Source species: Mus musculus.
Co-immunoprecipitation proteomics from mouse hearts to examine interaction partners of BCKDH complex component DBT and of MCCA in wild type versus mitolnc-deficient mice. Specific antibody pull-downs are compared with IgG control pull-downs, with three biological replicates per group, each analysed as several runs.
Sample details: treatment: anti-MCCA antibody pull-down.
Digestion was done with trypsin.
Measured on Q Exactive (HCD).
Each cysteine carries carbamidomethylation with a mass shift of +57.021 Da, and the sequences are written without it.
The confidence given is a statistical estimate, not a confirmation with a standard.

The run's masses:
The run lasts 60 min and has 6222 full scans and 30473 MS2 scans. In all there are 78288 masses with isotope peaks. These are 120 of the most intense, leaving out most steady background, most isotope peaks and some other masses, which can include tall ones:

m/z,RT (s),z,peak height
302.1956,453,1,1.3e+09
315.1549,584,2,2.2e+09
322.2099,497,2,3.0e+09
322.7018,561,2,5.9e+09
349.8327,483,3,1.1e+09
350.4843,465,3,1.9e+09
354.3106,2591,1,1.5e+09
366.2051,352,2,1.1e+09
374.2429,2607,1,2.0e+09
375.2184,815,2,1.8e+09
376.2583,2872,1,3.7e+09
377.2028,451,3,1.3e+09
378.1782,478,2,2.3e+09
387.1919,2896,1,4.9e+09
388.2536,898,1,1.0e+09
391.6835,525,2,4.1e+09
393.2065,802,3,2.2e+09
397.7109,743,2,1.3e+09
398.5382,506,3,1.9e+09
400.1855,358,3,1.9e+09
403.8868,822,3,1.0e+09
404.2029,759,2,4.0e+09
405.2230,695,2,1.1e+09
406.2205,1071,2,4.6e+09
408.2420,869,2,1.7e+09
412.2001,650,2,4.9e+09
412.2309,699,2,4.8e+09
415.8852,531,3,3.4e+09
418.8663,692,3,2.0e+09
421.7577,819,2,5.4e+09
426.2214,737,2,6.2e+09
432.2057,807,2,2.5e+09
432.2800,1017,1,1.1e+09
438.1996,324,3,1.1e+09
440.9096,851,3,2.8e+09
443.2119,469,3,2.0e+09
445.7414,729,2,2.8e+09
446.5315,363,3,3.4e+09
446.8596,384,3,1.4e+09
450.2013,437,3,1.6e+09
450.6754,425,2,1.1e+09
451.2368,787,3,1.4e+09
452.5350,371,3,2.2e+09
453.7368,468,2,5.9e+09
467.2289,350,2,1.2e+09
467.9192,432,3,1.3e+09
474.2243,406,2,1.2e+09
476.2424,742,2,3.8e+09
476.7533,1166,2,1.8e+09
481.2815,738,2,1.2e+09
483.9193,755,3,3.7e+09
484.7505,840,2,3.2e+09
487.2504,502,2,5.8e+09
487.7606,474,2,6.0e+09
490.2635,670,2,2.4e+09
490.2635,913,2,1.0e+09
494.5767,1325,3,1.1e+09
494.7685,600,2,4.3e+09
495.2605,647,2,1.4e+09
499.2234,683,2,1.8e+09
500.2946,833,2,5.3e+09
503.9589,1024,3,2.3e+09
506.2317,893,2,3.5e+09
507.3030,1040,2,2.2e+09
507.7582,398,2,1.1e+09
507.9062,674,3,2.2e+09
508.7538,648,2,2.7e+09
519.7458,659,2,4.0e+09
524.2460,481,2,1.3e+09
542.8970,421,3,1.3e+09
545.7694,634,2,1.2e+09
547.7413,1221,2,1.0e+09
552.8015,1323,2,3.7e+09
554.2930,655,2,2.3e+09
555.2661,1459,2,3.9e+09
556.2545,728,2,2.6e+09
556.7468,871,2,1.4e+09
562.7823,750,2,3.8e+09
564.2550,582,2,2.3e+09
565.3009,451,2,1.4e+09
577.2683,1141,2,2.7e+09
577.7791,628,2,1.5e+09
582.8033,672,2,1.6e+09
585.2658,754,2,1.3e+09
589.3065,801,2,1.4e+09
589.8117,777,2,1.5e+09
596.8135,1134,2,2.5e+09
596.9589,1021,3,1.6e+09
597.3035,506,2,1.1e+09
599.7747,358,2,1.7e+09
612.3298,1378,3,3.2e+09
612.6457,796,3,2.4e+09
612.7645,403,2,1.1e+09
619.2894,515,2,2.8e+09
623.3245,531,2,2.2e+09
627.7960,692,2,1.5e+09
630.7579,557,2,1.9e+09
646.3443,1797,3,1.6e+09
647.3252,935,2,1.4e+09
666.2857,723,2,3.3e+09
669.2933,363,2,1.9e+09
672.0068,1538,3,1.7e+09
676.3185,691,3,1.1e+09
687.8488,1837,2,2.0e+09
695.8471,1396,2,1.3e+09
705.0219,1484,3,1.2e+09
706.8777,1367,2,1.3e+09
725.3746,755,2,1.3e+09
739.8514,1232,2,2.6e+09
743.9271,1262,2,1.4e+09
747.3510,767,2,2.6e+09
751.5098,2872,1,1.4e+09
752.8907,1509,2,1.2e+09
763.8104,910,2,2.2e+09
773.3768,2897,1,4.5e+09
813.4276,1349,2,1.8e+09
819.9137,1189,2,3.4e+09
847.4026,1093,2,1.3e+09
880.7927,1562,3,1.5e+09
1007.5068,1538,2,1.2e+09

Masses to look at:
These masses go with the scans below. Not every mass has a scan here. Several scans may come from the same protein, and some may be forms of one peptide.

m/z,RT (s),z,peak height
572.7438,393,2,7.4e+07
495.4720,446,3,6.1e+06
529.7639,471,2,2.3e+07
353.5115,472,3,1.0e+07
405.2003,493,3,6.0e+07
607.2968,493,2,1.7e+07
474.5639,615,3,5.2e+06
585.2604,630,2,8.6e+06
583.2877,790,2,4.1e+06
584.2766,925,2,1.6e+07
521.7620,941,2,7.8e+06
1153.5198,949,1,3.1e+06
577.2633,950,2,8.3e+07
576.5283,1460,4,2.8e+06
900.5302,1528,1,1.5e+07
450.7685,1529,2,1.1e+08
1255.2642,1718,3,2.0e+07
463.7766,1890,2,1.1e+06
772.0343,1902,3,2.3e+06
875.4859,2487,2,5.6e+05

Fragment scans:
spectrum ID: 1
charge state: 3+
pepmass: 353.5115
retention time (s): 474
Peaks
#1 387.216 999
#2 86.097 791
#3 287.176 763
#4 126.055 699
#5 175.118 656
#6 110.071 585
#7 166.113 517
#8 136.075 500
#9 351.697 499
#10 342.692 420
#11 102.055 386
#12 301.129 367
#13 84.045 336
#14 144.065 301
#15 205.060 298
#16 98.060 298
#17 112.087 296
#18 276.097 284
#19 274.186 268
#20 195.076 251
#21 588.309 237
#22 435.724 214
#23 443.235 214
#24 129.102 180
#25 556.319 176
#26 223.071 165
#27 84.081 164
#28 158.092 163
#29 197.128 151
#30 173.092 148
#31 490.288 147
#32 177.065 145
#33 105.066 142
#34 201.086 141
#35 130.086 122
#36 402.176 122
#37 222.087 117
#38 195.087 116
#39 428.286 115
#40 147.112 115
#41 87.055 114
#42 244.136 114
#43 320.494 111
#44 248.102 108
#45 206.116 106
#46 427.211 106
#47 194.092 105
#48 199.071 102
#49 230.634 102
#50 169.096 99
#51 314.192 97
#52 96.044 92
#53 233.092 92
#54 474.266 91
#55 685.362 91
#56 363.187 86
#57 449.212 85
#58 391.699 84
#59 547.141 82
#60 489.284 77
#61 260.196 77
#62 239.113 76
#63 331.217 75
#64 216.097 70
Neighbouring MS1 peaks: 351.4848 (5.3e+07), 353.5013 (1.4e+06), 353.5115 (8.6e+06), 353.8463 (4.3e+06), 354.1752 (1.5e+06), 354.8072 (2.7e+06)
Match: (pyro)-QSSAELRER, probability 98%
Protein: DNA-directed RNA polymerase II subunit GRINL1A (Polr2m, Q6P6I6)
Peak labels:
| m/z | ion |
|---|---|
| 387.216 | y6²⁺ |
| 86.097 | immonium L/I |
| 287.176 | y4²⁺ |
| 175.118 | y1 |
| 351.697 | y5²⁺ |
| 342.692 | y5-H2O²⁺ |
| 102.055 | immonium E |
| 84.045 | a1 |
| 112.087 | immonium R-NH3 |
| 443.235 | y3-NH3 |
| 556.319 | y4-NH3 |
| 158.092 | y1-NH3 |
| 199.071 | b2 |
| 230.634 | y3²⁺ |
| 685.362 | y5-NH3 |

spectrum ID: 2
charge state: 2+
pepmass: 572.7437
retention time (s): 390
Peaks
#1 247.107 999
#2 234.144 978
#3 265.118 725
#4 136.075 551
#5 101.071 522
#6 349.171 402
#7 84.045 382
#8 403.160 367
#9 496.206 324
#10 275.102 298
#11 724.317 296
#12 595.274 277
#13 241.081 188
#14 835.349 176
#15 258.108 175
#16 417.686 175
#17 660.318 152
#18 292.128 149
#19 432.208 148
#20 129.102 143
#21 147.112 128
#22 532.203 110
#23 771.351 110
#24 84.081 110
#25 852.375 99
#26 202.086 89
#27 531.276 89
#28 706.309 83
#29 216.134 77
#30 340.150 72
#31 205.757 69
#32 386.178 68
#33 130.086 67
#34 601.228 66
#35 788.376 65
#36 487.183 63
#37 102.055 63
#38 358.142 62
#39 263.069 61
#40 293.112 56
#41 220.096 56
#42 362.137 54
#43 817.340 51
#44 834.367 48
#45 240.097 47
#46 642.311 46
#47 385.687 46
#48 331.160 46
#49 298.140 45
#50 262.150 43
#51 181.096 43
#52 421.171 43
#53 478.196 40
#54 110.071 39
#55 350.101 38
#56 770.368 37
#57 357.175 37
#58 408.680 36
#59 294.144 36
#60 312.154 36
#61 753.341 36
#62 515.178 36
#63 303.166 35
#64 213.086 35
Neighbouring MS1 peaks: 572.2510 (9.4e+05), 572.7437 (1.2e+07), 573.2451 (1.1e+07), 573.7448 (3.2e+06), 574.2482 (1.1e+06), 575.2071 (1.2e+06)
Match: EYQEVM(ox)N(deam)SK, probability 99%
Peak labels:
| m/z | ion |
|---|---|
| 234.144 | y2 |
| 265.118 | a2 |
| 136.075 | immonium Y |
| 101.071 | immonium Q |
| 349.171 | y3 |
| 84.045 | immonium E-H2O |
| 403.160 | b3-H2O |
| 496.206 | y4 |
| 275.102 | b2-H2O |
| 724.317 | y6 |
| 595.274 | y5 |
| 835.349 | y7-NH3 |
| 258.108 | int. QE |
| 417.686 | y7-H2O²⁺ |
| 660.318 | y6-CH4SO |
| 292.128 | int. YQ |
| 432.208 | y4-CH4SO |
| 129.102 | y1-H2O |
| 147.112 | y1 |
| 532.203 | b4-H2O |
| 84.081 | immonium K-NH3 |
| 852.375 | y7 |
| 531.276 | y5-CH4SO |
| 706.309 | y6-H2O |
| 216.134 | y2-H2O |
| 130.086 | y1-NH3 |
| 788.376 | y7-CH4SO |
| 102.055 | a1 |
| 263.069 | int. M(ox)N(deam) |
| 293.112 | b2 |
| 362.137 | int. VM(ox)N(deam) |
| 834.367 | y7-H2O |
| 240.097 | int. QE-H2O |
| 331.160 | y3-H2O |
| 298.140 | y5²⁺ |
| 421.171 | b3 |
| 478.196 | y4-H2O |
| 350.101 | int. M(ox)N(deam)S |
| 357.175 | int. QEV |

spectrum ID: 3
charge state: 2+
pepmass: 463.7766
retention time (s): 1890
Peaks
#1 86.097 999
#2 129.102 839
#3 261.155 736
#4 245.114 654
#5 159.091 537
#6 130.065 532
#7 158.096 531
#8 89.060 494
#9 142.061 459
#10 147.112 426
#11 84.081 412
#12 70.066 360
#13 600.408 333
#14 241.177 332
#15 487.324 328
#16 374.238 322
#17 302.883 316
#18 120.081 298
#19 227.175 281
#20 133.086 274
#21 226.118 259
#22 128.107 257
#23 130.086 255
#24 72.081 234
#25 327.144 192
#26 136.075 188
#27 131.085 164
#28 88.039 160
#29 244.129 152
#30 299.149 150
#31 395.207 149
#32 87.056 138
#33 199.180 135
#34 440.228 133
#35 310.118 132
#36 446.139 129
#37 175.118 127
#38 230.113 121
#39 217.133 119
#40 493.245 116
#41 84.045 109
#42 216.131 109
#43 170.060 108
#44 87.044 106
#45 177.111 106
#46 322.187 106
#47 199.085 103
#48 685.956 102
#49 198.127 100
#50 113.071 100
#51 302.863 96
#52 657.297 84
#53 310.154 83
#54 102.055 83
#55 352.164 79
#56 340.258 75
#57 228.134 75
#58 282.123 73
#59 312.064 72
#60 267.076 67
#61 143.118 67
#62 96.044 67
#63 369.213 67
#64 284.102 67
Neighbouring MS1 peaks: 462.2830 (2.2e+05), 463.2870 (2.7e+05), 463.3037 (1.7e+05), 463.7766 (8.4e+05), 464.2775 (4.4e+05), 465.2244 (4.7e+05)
Match: (+26)-NWLLLNK, probability 85%
Protein: Ubiquitin carboxyl-terminal hydrolase 32 (Usp32, F8VPZ3)
Peak labels:
| m/z | ion |
|---|---|
| 86.097 | immonium L/I |
| 129.102 | y1-H2O |
| 261.155 | y2 |
| 159.091 | immonium W |
| 147.112 | y1 |
| 84.081 | immonium K-NH3 |
| 600.408 | y5 |
| 487.324 | y4 |
| 374.238 | y3 |
| 130.086 | y1-NH3 |
| 327.144 | b2 |
| 244.129 | y2-NH3 |
| 299.149 | a2 |
| 87.056 | immonium N |
| 440.228 | b3 |
| 310.118 | b2-NH3 |
| 113.071 | a1 |
| 340.258 | int. LLL |

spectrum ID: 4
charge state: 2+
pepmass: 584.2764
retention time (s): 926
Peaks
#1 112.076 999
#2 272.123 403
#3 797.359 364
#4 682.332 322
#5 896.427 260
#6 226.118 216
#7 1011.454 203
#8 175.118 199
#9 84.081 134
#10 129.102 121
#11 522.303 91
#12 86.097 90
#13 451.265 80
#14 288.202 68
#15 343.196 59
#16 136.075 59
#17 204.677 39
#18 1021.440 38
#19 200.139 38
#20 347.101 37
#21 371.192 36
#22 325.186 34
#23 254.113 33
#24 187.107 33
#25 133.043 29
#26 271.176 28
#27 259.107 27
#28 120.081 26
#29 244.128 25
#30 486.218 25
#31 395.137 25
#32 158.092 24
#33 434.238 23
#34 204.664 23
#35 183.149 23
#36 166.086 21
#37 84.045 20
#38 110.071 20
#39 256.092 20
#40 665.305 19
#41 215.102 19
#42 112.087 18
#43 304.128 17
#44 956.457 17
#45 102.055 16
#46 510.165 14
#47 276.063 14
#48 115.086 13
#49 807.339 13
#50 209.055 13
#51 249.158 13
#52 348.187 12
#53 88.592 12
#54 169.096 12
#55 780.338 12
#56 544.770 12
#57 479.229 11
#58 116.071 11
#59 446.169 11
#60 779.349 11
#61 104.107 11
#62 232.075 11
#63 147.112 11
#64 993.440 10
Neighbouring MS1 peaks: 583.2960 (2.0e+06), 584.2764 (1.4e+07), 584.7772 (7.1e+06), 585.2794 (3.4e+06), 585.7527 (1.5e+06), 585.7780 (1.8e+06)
Match: K(fo)DVDCAYLR, probability 85%
Peak labels:
| m/z | ion |
|---|---|
| 272.123 | b2 |
| 797.359 | y6 |
| 682.332 | y5 |
| 896.427 | y7 |
| 1011.454 | y8 |
| 175.118 | y1 |
| 129.102 | a1 |
| 522.303 | y4 |
| 86.097 | immonium L/I |
| 451.265 | y3 |
| 288.202 | y2 |
| 343.196 | a3 |
| 136.075 | immonium Y |
| 347.101 | int. DCA |
| 371.192 | b3 |
| 254.113 | b2-H2O |
| 187.107 | int. DV-CO |
| 133.043 | immonium C(cam) |
| 271.176 | y2-NH3 |
| 244.128 | a2 |
| 486.218 | b4 |
| 395.137 | int. CAY |
| 158.092 | y1-NH3 |
| 434.238 | y3-NH3 |
| 665.305 | y5-NH3 |
| 215.102 | int. DV |
| 112.087 | immonium R-NH3 |
| 510.165 | int. DCAY |
| 276.063 | int. DC |
| 780.338 | y6-NH3 |
| 446.169 | int. VDCA |
| 779.349 | y6-H2O |
| 232.075 | int. CA |
| 993.440 | b8 |

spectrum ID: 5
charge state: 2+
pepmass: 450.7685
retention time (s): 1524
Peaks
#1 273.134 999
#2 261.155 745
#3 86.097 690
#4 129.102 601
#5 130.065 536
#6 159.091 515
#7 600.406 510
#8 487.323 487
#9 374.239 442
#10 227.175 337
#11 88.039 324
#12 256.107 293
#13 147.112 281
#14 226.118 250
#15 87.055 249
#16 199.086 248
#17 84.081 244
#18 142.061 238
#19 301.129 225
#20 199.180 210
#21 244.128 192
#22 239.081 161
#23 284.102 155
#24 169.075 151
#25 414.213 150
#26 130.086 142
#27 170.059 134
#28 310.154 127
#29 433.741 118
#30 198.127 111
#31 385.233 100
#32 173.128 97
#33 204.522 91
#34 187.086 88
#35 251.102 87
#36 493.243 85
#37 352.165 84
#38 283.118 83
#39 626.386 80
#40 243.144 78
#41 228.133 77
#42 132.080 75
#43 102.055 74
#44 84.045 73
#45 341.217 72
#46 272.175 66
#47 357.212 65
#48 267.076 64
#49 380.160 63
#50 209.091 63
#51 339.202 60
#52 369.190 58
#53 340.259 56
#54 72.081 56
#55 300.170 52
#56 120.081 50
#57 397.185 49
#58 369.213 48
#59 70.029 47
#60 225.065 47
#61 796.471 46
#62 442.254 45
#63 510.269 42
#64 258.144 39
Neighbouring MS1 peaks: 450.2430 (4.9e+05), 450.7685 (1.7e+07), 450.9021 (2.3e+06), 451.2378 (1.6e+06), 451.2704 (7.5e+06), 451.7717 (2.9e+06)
Relative to scan 3, the neutral mass is about 26.02 Da lighter. Shared peaks include scan 3's y1, y2, y3, y4 and y5. Moved by the same mass: scan 3's b2 to 301.129, b3 to 414.213.
Match: NWLLLNK, probability 99%
Protein: Ubiquitin carboxyl-terminal hydrolase 32 (Usp32, F8VPZ3)
Peak labels:
| m/z | ion |
|---|---|
| 273.134 | a2 |
| 261.155 | y2 |
| 86.097 | immonium L/I |
| 129.102 | y1-H2O |
| 159.091 | immonium W |
| 600.406 | y5 |
| 487.323 | y4 |
| 374.239 | y3 |
| 227.175 | int. LL |
| 147.112 | y1 |
| 87.055 | a1 |
| 84.081 | immonium K-NH3 |
| 301.129 | b2 |
| 199.180 | int. LL-CO |
| 244.128 | y2-NH3 |
| 284.102 | b2-NH3 |
| 414.213 | b3 |
| 130.086 | y1-NH3 |
| 385.233 | y6-NH3²⁺ |
| 283.118 | b2-H2O |
| 243.144 | y2-H2O |
| 228.133 | int. LN |
| 341.217 | int. LLN |
| 272.175 | int. WL-CO |
| 357.212 | y3-NH3 |
| 340.259 | int. LLL |
| 300.170 | int. WL |
| 397.185 | b3-NH3 |
| 442.254 | precursor-NH3²⁺ |
| 510.269 | b4-NH3 |

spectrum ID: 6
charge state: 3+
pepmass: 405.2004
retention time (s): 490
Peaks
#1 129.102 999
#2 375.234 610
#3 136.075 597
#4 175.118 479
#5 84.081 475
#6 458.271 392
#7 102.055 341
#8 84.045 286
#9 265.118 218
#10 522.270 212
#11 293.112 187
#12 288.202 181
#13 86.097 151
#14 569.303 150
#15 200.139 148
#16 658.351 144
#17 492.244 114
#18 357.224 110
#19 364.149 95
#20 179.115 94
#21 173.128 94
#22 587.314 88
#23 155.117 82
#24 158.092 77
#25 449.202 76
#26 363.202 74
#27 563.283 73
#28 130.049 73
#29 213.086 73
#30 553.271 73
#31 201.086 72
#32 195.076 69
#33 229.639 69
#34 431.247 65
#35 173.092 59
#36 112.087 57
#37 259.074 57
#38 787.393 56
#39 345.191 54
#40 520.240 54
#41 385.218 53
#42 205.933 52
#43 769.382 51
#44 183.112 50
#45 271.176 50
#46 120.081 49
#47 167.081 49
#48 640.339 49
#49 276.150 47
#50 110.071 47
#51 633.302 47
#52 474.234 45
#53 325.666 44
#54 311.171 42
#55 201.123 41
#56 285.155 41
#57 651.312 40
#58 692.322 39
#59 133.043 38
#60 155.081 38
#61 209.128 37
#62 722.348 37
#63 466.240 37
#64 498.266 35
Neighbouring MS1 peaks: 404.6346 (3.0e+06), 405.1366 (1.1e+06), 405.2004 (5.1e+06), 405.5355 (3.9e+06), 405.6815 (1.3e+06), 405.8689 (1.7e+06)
Match: AKYEAELAM(diox)R, probability 85%
Peak labels:
| m/z | ion |
|---|---|
| 136.075 | immonium Y |
| 175.118 | y1 |
| 84.081 | immonium K-NH3 |
| 102.055 | immonium E |
| 84.045 | immonium E-H2O |
| 522.270 | y4 |
| 86.097 | immonium L/I |
| 200.139 | b2 |
| 492.244 | b4 |
| 364.149 | int. YEA |
| 158.092 | y1-NH3 |
| 363.202 | b3 |
| 563.283 | b5 |
| 112.087 | immonium R-NH3 |
| 787.393 | b7-H2O |
| 345.191 | b3-H2O |
| 520.240 | b9²⁺ |
| 183.112 | b2-NH3 |
| 633.302 | y5-H2O |
| 474.234 | b4-H2O |
| 651.312 | y5 |
| 692.322 | b6 |
| 722.348 | y6 |

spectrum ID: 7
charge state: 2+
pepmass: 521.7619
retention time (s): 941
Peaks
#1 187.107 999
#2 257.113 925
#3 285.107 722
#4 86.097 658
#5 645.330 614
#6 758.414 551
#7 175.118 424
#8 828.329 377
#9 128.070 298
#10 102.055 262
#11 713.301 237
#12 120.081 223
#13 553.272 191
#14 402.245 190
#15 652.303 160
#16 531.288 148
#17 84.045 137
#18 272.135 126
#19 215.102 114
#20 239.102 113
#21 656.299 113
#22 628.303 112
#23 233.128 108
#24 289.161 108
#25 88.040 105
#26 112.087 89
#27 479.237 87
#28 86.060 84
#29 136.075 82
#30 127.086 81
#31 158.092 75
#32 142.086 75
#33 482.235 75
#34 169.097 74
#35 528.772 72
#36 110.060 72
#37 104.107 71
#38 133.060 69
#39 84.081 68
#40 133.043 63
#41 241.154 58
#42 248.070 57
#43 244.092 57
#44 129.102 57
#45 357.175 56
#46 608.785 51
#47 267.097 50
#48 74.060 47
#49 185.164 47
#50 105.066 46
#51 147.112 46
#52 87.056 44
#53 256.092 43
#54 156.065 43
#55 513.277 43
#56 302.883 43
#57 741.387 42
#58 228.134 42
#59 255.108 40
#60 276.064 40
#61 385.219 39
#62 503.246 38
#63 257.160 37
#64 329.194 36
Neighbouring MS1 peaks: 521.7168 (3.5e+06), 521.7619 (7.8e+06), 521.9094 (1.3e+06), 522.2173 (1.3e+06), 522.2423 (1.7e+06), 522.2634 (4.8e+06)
Match: (+26)-EEINELNR, probability 90%
Peak labels:
| m/z | ion |
|---|---|
| 257.113 | a2 |
| 285.107 | b2 |
| 86.097 | immonium L/I |
| 645.330 | y5 |
| 758.414 | y6 |
| 175.118 | y1 |
| 128.070 | a1 |
| 102.055 | immonium E |
| 402.245 | y3 |
| 531.288 | y4 |
| 84.045 | immonium E-H2O |
| 272.135 | y2-NH3 |
| 628.303 | y5-NH3 |
| 289.161 | y2 |
| 112.087 | immonium R-NH3 |
| 158.092 | y1-NH3 |
| 244.092 | int. NE |
| 357.175 | int. EIN |
| 267.097 | b2-H2O |
| 87.056 | immonium N |
| 156.065 | b1 |
| 513.277 | y4-H2O |
| 741.387 | y6-NH3 |
| 228.134 | int. IN |
| 385.219 | y3-NH3 |

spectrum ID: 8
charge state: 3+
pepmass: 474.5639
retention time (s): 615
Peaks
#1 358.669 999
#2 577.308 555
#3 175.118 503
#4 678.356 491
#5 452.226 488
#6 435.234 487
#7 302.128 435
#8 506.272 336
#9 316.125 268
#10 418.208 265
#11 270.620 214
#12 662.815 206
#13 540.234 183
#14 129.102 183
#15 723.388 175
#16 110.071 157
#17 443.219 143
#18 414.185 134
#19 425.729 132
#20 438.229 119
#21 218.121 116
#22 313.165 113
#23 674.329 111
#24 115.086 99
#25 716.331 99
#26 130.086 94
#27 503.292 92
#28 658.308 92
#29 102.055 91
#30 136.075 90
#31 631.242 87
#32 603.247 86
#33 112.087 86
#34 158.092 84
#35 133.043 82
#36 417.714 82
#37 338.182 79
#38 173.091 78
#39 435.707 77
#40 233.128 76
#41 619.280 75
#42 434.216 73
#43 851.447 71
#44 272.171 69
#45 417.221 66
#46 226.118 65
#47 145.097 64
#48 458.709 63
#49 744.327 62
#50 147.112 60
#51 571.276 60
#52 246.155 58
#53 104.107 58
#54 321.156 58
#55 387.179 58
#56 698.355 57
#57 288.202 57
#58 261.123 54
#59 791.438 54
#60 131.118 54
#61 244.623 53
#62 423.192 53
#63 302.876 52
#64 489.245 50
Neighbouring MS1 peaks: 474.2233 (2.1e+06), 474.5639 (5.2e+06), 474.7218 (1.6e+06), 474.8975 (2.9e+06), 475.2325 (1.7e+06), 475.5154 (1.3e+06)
Match: PGRCCITAAPYR, probability 99%
Peak labels:
| m/z | ion |
|---|---|
| 577.308 | y5 |
| 175.118 | y1 |
| 678.356 | y6 |
| 435.234 | y3 |
| 506.272 | y4 |
| 316.125 | b5²⁺ |
| 418.208 | y3-NH3 |
| 662.815 | y11²⁺ |
| 414.185 | b7-H2O²⁺ |
| 218.121 | y3²⁺ |
| 716.331 | a6 |
| 136.075 | immonium Y |
| 631.242 | b5 |
| 603.247 | a5 |
| 112.087 | immonium R-NH3 |
| 158.092 | y1-NH3 |
| 133.043 | immonium C(cam) |
| 338.182 | y2 |
| 173.091 | int. TA |
| 233.128 | int. PY-CO |
| 417.221 | y3-H2O |
| 145.097 | int. TA-CO |
| 458.709 | b8²⁺ |
| 744.327 | b6 |
| 321.156 | y2-NH3 |
| 261.123 | int. PY |
| 791.438 | y7 |
| 423.192 | b7²⁺ |
| 489.245 | y4-NH3 |

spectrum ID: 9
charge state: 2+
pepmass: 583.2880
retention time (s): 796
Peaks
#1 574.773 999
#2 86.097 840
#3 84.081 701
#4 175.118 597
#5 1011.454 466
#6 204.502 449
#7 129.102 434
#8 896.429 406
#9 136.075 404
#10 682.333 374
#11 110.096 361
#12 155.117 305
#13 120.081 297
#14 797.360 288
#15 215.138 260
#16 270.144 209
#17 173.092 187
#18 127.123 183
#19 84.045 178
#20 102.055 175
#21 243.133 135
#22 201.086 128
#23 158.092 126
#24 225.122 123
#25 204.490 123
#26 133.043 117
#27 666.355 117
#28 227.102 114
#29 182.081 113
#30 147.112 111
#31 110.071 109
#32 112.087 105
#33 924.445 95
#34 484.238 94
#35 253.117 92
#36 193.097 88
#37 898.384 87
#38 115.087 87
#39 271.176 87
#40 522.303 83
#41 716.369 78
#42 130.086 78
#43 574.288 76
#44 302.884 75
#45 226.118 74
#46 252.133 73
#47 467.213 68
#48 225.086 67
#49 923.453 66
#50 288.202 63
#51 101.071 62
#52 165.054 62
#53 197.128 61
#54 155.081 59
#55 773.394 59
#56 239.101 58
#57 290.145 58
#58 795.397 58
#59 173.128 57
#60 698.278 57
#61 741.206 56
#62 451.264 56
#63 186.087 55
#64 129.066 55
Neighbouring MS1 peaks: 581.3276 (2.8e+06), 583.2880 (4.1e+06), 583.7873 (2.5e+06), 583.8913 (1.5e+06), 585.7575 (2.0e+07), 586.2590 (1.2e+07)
Compared with scan 4, the neutral mass is about 1.98 Da lighter. The peaks in common include scan 4's y1, y2, y3, y4, y5, y6, y7 and y8. Shifted by that mass: that scan's b2 to 270.144, b4 to 484.238.
Match: (+26)-KDVDCAYLR, probability 90%
Peak labels:
| m/z | ion |
|---|---|
| 574.773 | precursor-NH3²⁺ |
| 86.097 | immonium L/I |
| 84.081 | immonium K-NH3 |
| 175.118 | y1 |
| 1011.454 | y8 |
| 896.429 | y7 |
| 136.075 | immonium Y |
| 682.333 | y5 |
| 155.117 | b1 |
| 797.360 | y6 |
| 270.144 | b2 |
| 127.123 | a1 |
| 158.092 | y1-NH3 |
| 133.043 | immonium C(cam) |
| 112.087 | immonium R-NH3 |
| 484.238 | b4 |
| 253.117 | b2-NH3 |
| 271.176 | y2-NH3 |
| 522.303 | y4 |
| 252.133 | b2-H2O |
| 467.213 | b4-NH3 |
| 288.202 | y2 |
| 698.278 | b6-NH3 |
| 451.264 | y3 |

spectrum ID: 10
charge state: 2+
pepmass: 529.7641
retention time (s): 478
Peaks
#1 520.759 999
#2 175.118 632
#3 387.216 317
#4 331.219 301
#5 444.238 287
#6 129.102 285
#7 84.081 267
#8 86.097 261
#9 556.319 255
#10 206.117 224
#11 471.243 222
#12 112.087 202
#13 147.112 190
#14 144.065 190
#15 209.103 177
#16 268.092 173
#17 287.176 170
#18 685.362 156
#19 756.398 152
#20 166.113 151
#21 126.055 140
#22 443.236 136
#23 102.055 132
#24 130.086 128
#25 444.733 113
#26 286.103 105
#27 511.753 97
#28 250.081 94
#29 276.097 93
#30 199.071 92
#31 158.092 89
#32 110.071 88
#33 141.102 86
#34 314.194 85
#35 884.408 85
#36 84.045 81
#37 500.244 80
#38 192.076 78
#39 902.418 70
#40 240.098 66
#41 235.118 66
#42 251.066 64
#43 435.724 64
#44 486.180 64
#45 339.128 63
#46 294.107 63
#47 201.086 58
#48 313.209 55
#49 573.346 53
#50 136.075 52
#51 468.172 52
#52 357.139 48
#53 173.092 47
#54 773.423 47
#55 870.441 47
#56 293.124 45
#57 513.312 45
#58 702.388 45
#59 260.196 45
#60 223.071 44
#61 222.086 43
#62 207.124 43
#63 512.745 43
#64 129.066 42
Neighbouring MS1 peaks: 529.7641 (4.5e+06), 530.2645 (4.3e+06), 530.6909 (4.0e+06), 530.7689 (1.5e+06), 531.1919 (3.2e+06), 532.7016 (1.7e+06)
Same neutral mass as scan 1, at another charge and at about the same time. Shared peaks include scan 1's b2, y1, y4²⁺ and y6²⁺.
Match: (pyro)-QSSAELRER, probability 75%; (pyro)-QSSAELERR, probability 20%
The peaks leave doubt about the order of one residue pair.
Protein: DNA-directed RNA polymerase II subunit GRINL1A (Polr2m, Q6P6I6), if the peptide is right
Peak labels for the first candidate:
| m/z | ion |
|---|---|
| 520.759 | precursor-H2O²⁺ |
| 175.118 | y1 |
| 387.216 | y6²⁺ |
| 86.097 | immonium L/I |
| 556.319 | y4-NH3 |
| 112.087 | immonium R-NH3 |
| 268.092 | b3-H2O |
| 287.176 | y4²⁺ |
| 685.362 | y5-NH3 |
| 756.398 | y6-NH3 |
| 443.236 | y3-NH3 |
| 102.055 | immonium E |
| 286.103 | b3 |
| 199.071 | b2 |
| 158.092 | y1-NH3 |
| 884.408 | b8 |
| 84.045 | a1 |
| 486.180 | b5 |
| 339.128 | b4-H2O |
| 201.086 | int. AE |
| 573.346 | y4 |
| 468.172 | b5-H2O |
| 357.139 | b4 |
| 173.092 | int. AE-CO |
| 773.423 | y6 |
| 702.388 | y5 |

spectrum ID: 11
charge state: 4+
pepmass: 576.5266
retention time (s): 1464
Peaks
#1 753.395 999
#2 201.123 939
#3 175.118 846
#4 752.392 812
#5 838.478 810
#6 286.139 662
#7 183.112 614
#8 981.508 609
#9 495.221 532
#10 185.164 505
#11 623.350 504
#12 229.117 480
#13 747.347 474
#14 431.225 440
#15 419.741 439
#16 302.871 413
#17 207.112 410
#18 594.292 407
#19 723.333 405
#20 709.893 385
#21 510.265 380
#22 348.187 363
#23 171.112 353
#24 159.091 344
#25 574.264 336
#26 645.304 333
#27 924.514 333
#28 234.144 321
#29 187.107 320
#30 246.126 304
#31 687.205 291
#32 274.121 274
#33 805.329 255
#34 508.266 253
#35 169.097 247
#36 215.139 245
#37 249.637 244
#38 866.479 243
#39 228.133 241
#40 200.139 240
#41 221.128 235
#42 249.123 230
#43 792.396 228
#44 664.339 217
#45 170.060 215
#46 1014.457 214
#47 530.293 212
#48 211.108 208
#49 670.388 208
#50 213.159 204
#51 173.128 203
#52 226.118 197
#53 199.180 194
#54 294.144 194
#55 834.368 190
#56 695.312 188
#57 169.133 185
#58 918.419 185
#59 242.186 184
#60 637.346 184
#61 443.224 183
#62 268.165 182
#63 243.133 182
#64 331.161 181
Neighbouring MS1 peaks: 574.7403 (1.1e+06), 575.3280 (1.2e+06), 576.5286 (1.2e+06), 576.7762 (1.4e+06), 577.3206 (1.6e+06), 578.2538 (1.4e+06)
Match: AKQDMACLLKEYQEVM(ox)NSK with an M+1 precursor, probability 99%
Peak labels:
| m/z | ion |
|---|---|
| 183.112 | b2-NH3 |
| 495.221 | y4 |
| 431.225 | y4-CH4SO |
| 594.292 | y5 |
| 723.333 | y6 |
| 348.187 | y3 |
| 574.264 | b5 |
| 645.304 | b6 |
| 234.144 | y2 |
| 805.329 | b7 |
| 200.139 | b2 |
| 1014.457 | y8 |
| 530.293 | y5-CH4SO |
| 834.368 | y7-NH3 |
| 918.419 | b8 |
| 443.224 | b4 |
| 331.161 | y3-NH3 |

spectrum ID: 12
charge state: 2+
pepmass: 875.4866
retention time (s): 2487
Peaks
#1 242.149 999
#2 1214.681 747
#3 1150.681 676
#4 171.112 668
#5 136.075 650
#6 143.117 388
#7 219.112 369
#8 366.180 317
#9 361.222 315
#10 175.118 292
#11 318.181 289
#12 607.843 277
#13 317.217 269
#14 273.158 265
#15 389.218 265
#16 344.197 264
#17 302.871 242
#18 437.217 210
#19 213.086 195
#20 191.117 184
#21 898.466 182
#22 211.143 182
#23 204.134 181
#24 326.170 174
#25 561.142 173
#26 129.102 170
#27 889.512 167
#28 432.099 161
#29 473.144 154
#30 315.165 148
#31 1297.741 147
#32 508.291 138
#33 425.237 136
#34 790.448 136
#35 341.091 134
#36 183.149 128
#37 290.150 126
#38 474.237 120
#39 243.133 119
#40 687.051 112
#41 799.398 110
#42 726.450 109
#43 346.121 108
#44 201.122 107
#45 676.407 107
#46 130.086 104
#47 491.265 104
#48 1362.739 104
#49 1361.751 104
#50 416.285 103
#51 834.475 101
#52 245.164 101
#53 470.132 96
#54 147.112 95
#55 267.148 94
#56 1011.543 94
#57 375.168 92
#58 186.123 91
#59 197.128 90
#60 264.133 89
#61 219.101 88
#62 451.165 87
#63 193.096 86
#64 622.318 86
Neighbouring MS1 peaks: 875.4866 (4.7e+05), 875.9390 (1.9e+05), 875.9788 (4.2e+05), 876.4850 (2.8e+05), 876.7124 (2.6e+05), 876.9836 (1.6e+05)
Match: AVAFFPDLVNM(ox)LVLGK, probability 99%
Protein: Protein-arginine deiminase type-3 (Padi3, Q9Z184)
Peak labels:
| m/z | ion |
|---|---|
| 242.149 | b3 |
| 1214.681 | y11 |
| 1150.681 | y11-CH4SO |
| 171.112 | b2 |
| 143.117 | a2 |
| 366.180 | int. AFF |
| 361.222 | a4 |
| 318.181 | int. VAF |
| 607.843 | y11²⁺ |
| 317.217 | y3 |
| 389.218 | b4 |
| 204.134 | y2 |
| 326.170 | int. PDL |
| 129.102 | y1-H2O |
| 889.512 | y8 |
| 1297.741 | y12-CH4SO |
| 425.237 | int. PDLV |
| 790.448 | y7 |
| 474.237 | int. LVNM(ox) |
| 726.450 | y7-CH4SO |
| 676.407 | y6 |
| 130.086 | y1-NH3 |
| 1361.751 | y12 |
| 416.285 | y4 |
| 147.112 | y1 |
| 375.168 | int. NM(ox)L |
| 186.123 | y2-H2O |

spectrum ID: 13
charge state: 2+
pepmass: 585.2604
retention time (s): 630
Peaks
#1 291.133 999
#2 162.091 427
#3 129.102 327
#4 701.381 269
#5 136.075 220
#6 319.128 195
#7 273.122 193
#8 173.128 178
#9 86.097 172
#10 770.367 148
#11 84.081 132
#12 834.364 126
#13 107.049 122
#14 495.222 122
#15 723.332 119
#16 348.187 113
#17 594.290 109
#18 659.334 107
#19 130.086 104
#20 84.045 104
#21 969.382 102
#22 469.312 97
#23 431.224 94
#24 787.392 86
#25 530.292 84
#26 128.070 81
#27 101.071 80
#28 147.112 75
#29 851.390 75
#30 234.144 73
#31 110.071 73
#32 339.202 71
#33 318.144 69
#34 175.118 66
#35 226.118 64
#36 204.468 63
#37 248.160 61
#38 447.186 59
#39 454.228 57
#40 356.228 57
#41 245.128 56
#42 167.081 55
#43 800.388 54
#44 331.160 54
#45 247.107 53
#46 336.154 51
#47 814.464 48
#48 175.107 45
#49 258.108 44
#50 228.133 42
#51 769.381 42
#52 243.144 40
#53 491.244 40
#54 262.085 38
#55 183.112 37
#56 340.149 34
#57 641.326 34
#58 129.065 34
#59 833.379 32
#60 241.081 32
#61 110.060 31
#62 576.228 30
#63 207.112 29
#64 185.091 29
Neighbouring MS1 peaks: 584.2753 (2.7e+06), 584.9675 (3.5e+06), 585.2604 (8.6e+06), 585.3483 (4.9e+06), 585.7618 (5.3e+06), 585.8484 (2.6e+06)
Match: (+26)-EYQEVM(ox)NSK, probability 90%
Peak labels:
| m/z | ion |
|---|---|
| 291.133 | a2 |
| 129.102 | y1-H2O |
| 136.075 | immonium Y |
| 319.128 | b2 |
| 84.081 | immonium K-NH3 |
| 834.364 | y7-NH3 |
| 495.222 | y4 |
| 723.332 | y6 |
| 348.187 | y3 |
| 594.290 | y5 |
| 659.334 | y6-CH4SO |
| 130.086 | y1-NH3 |
| 84.045 | immonium E-H2O |
| 431.224 | y4-CH4SO |
| 787.392 | y7-CH4SO |
| 530.292 | y5-CH4SO |
| 128.070 | a1 |
| 101.071 | immonium Q |
| 147.112 | y1 |
| 851.390 | y7 |
| 234.144 | y2 |
| 447.186 | b3 |
| 331.160 | y3-NH3 |
| 833.379 | y7-H2O |
| 576.228 | b4 |

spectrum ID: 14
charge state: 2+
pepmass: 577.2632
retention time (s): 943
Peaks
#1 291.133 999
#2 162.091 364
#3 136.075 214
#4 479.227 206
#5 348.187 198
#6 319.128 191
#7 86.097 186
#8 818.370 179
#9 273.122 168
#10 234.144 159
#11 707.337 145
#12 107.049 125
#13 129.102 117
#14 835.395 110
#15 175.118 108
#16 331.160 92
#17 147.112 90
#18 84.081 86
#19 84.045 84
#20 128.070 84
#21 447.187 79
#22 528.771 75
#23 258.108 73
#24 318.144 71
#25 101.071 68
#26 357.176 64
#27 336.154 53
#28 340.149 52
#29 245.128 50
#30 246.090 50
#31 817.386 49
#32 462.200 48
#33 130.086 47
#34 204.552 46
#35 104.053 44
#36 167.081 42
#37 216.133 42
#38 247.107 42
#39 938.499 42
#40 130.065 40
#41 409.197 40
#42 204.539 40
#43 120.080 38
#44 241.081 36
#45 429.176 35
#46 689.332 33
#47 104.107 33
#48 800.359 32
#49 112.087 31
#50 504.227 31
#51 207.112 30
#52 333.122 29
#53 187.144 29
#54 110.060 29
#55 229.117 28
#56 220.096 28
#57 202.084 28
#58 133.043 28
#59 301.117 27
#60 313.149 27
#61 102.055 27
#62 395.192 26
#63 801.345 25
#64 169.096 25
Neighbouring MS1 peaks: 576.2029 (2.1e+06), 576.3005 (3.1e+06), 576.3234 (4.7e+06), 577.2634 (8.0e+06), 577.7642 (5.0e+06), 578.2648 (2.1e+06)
Compared with scan 13, the neutral mass is about 15.99 Da lighter. Shared peaks include that scan's b2, b3, y1, y2 and y3. Moved by the same mass: scan 13's y4 to 479.227, y6 to 707.337, y7 to 835.395.
Match: (+26)-EYQEVMNSK, probability 85%
Peak labels:
| m/z | ion |
|---|---|
| 291.133 | a2 |
| 136.075 | immonium Y |
| 479.227 | y4 |
| 348.187 | y3 |
| 319.128 | b2 |
| 818.370 | y7-NH3 |
| 234.144 | y2 |
| 707.337 | y6 |
| 129.102 | y1-H2O |
| 835.395 | y7 |
| 331.160 | y3-NH3 |
| 147.112 | y1 |
| 84.081 | immonium K-NH3 |
| 84.045 | immonium E-H2O |
| 128.070 | a1 |
| 447.187 | b3 |
| 258.108 | int. QE |
| 101.071 | immonium Q |
| 357.176 | int. QEV |
| 246.090 | int. MN |
| 817.386 | y7-H2O |
| 462.200 | y4-NH3 |
| 130.086 | y1-NH3 |
| 104.053 | immonium M |
| 216.133 | y2-H2O |
| 409.197 | y7-H2O²⁺ |
| 429.176 | b3-H2O |
| 689.332 | y6-H2O |
| 333.122 | int. MNS |
| 229.117 | int. EV |
| 202.084 | int. NS |
| 301.117 | b2-H2O |
| 102.055 | immonium E |

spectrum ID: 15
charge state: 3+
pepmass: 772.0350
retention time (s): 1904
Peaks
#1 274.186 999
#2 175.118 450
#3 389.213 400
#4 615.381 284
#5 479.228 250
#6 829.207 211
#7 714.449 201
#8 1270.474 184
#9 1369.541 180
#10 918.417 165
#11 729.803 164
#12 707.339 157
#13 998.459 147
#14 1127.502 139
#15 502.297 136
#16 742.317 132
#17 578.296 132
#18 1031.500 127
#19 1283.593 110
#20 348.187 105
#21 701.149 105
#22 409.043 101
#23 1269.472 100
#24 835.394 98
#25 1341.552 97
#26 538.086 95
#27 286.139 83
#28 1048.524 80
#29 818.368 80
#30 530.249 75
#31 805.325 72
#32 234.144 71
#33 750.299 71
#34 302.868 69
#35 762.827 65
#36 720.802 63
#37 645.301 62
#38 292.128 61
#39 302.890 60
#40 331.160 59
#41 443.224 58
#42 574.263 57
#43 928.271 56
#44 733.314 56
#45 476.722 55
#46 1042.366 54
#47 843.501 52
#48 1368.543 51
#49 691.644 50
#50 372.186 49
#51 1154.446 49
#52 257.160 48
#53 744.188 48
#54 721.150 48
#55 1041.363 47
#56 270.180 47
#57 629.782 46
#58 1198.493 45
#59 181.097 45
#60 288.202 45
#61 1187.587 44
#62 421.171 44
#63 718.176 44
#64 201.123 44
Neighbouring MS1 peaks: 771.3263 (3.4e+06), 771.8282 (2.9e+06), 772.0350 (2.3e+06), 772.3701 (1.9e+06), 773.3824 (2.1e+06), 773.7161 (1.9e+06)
Compared with scan 14, this peptide measures about 1160.57 Da heavier. Recurring here: scan 14's y2, y3, y4, y6 and y7.
Match: AKQDMACLIREYQEVMNSK, probability 99%
Peak labels:
| m/z | ion |
|---|---|
| 479.228 | y4 |
| 918.417 | b8 |
| 707.339 | y6 |
| 998.459 | y8 |
| 1127.502 | y9 |
| 578.296 | y5 |
| 1031.500 | b9 |
| 1283.593 | y10 |
| 348.187 | y3 |
| 835.394 | y7 |
| 818.368 | y7-NH3 |
| 805.325 | b7 |
| 234.144 | y2 |
| 645.301 | b6 |
| 331.160 | y3-NH3 |
| 443.224 | b4 |
| 574.263 | b5 |
| 372.186 | int. KQD |
| 421.171 | int. EYQ |

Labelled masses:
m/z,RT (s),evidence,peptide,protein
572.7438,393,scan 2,EYQEVM(ox)N(deam)SK,-
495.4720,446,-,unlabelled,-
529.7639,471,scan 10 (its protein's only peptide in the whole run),(pyro)-QSSAELRER (uncertain),"Polr2m, if the peptide is right (rests on one peptide)"
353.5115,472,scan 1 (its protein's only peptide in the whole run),(pyro)-QSSAELRER,Polr2m (rests on one peptide)
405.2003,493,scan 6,AKYEAELAM(diox)R,-
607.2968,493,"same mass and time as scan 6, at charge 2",AKYEAELAM(diox)R,-
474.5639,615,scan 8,PGRCCITAAPYR,-
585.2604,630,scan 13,(+26)-EYQEVM(ox)NSK,-
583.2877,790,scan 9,(+26)-KDVDCAYLR,-
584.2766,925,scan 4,K(fo)DVDCAYLR,-
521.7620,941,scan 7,(+26)-EEINELNR,-
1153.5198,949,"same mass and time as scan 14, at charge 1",(+26)-EYQEVMNSK,-
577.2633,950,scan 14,(+26)-EYQEVMNSK,-
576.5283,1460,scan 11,AKQDMACLLKEYQEVM(ox)NSK with an M+1 precursor,-
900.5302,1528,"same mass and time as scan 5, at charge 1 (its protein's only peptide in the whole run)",NWLLLNK,Usp32 (rests on one peptide)
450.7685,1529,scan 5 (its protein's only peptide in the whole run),NWLLLNK,Usp32 (rests on one peptide)
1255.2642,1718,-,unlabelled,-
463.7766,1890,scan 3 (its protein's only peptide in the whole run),(+26)-NWLLLNK,Usp32 (rests on one peptide)
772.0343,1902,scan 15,AKQDMACLIREYQEVMNSK,-
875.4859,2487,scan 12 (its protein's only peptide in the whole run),AVAFFPDLVNM(ox)LVLGK,Padi3 (rests on one peptide)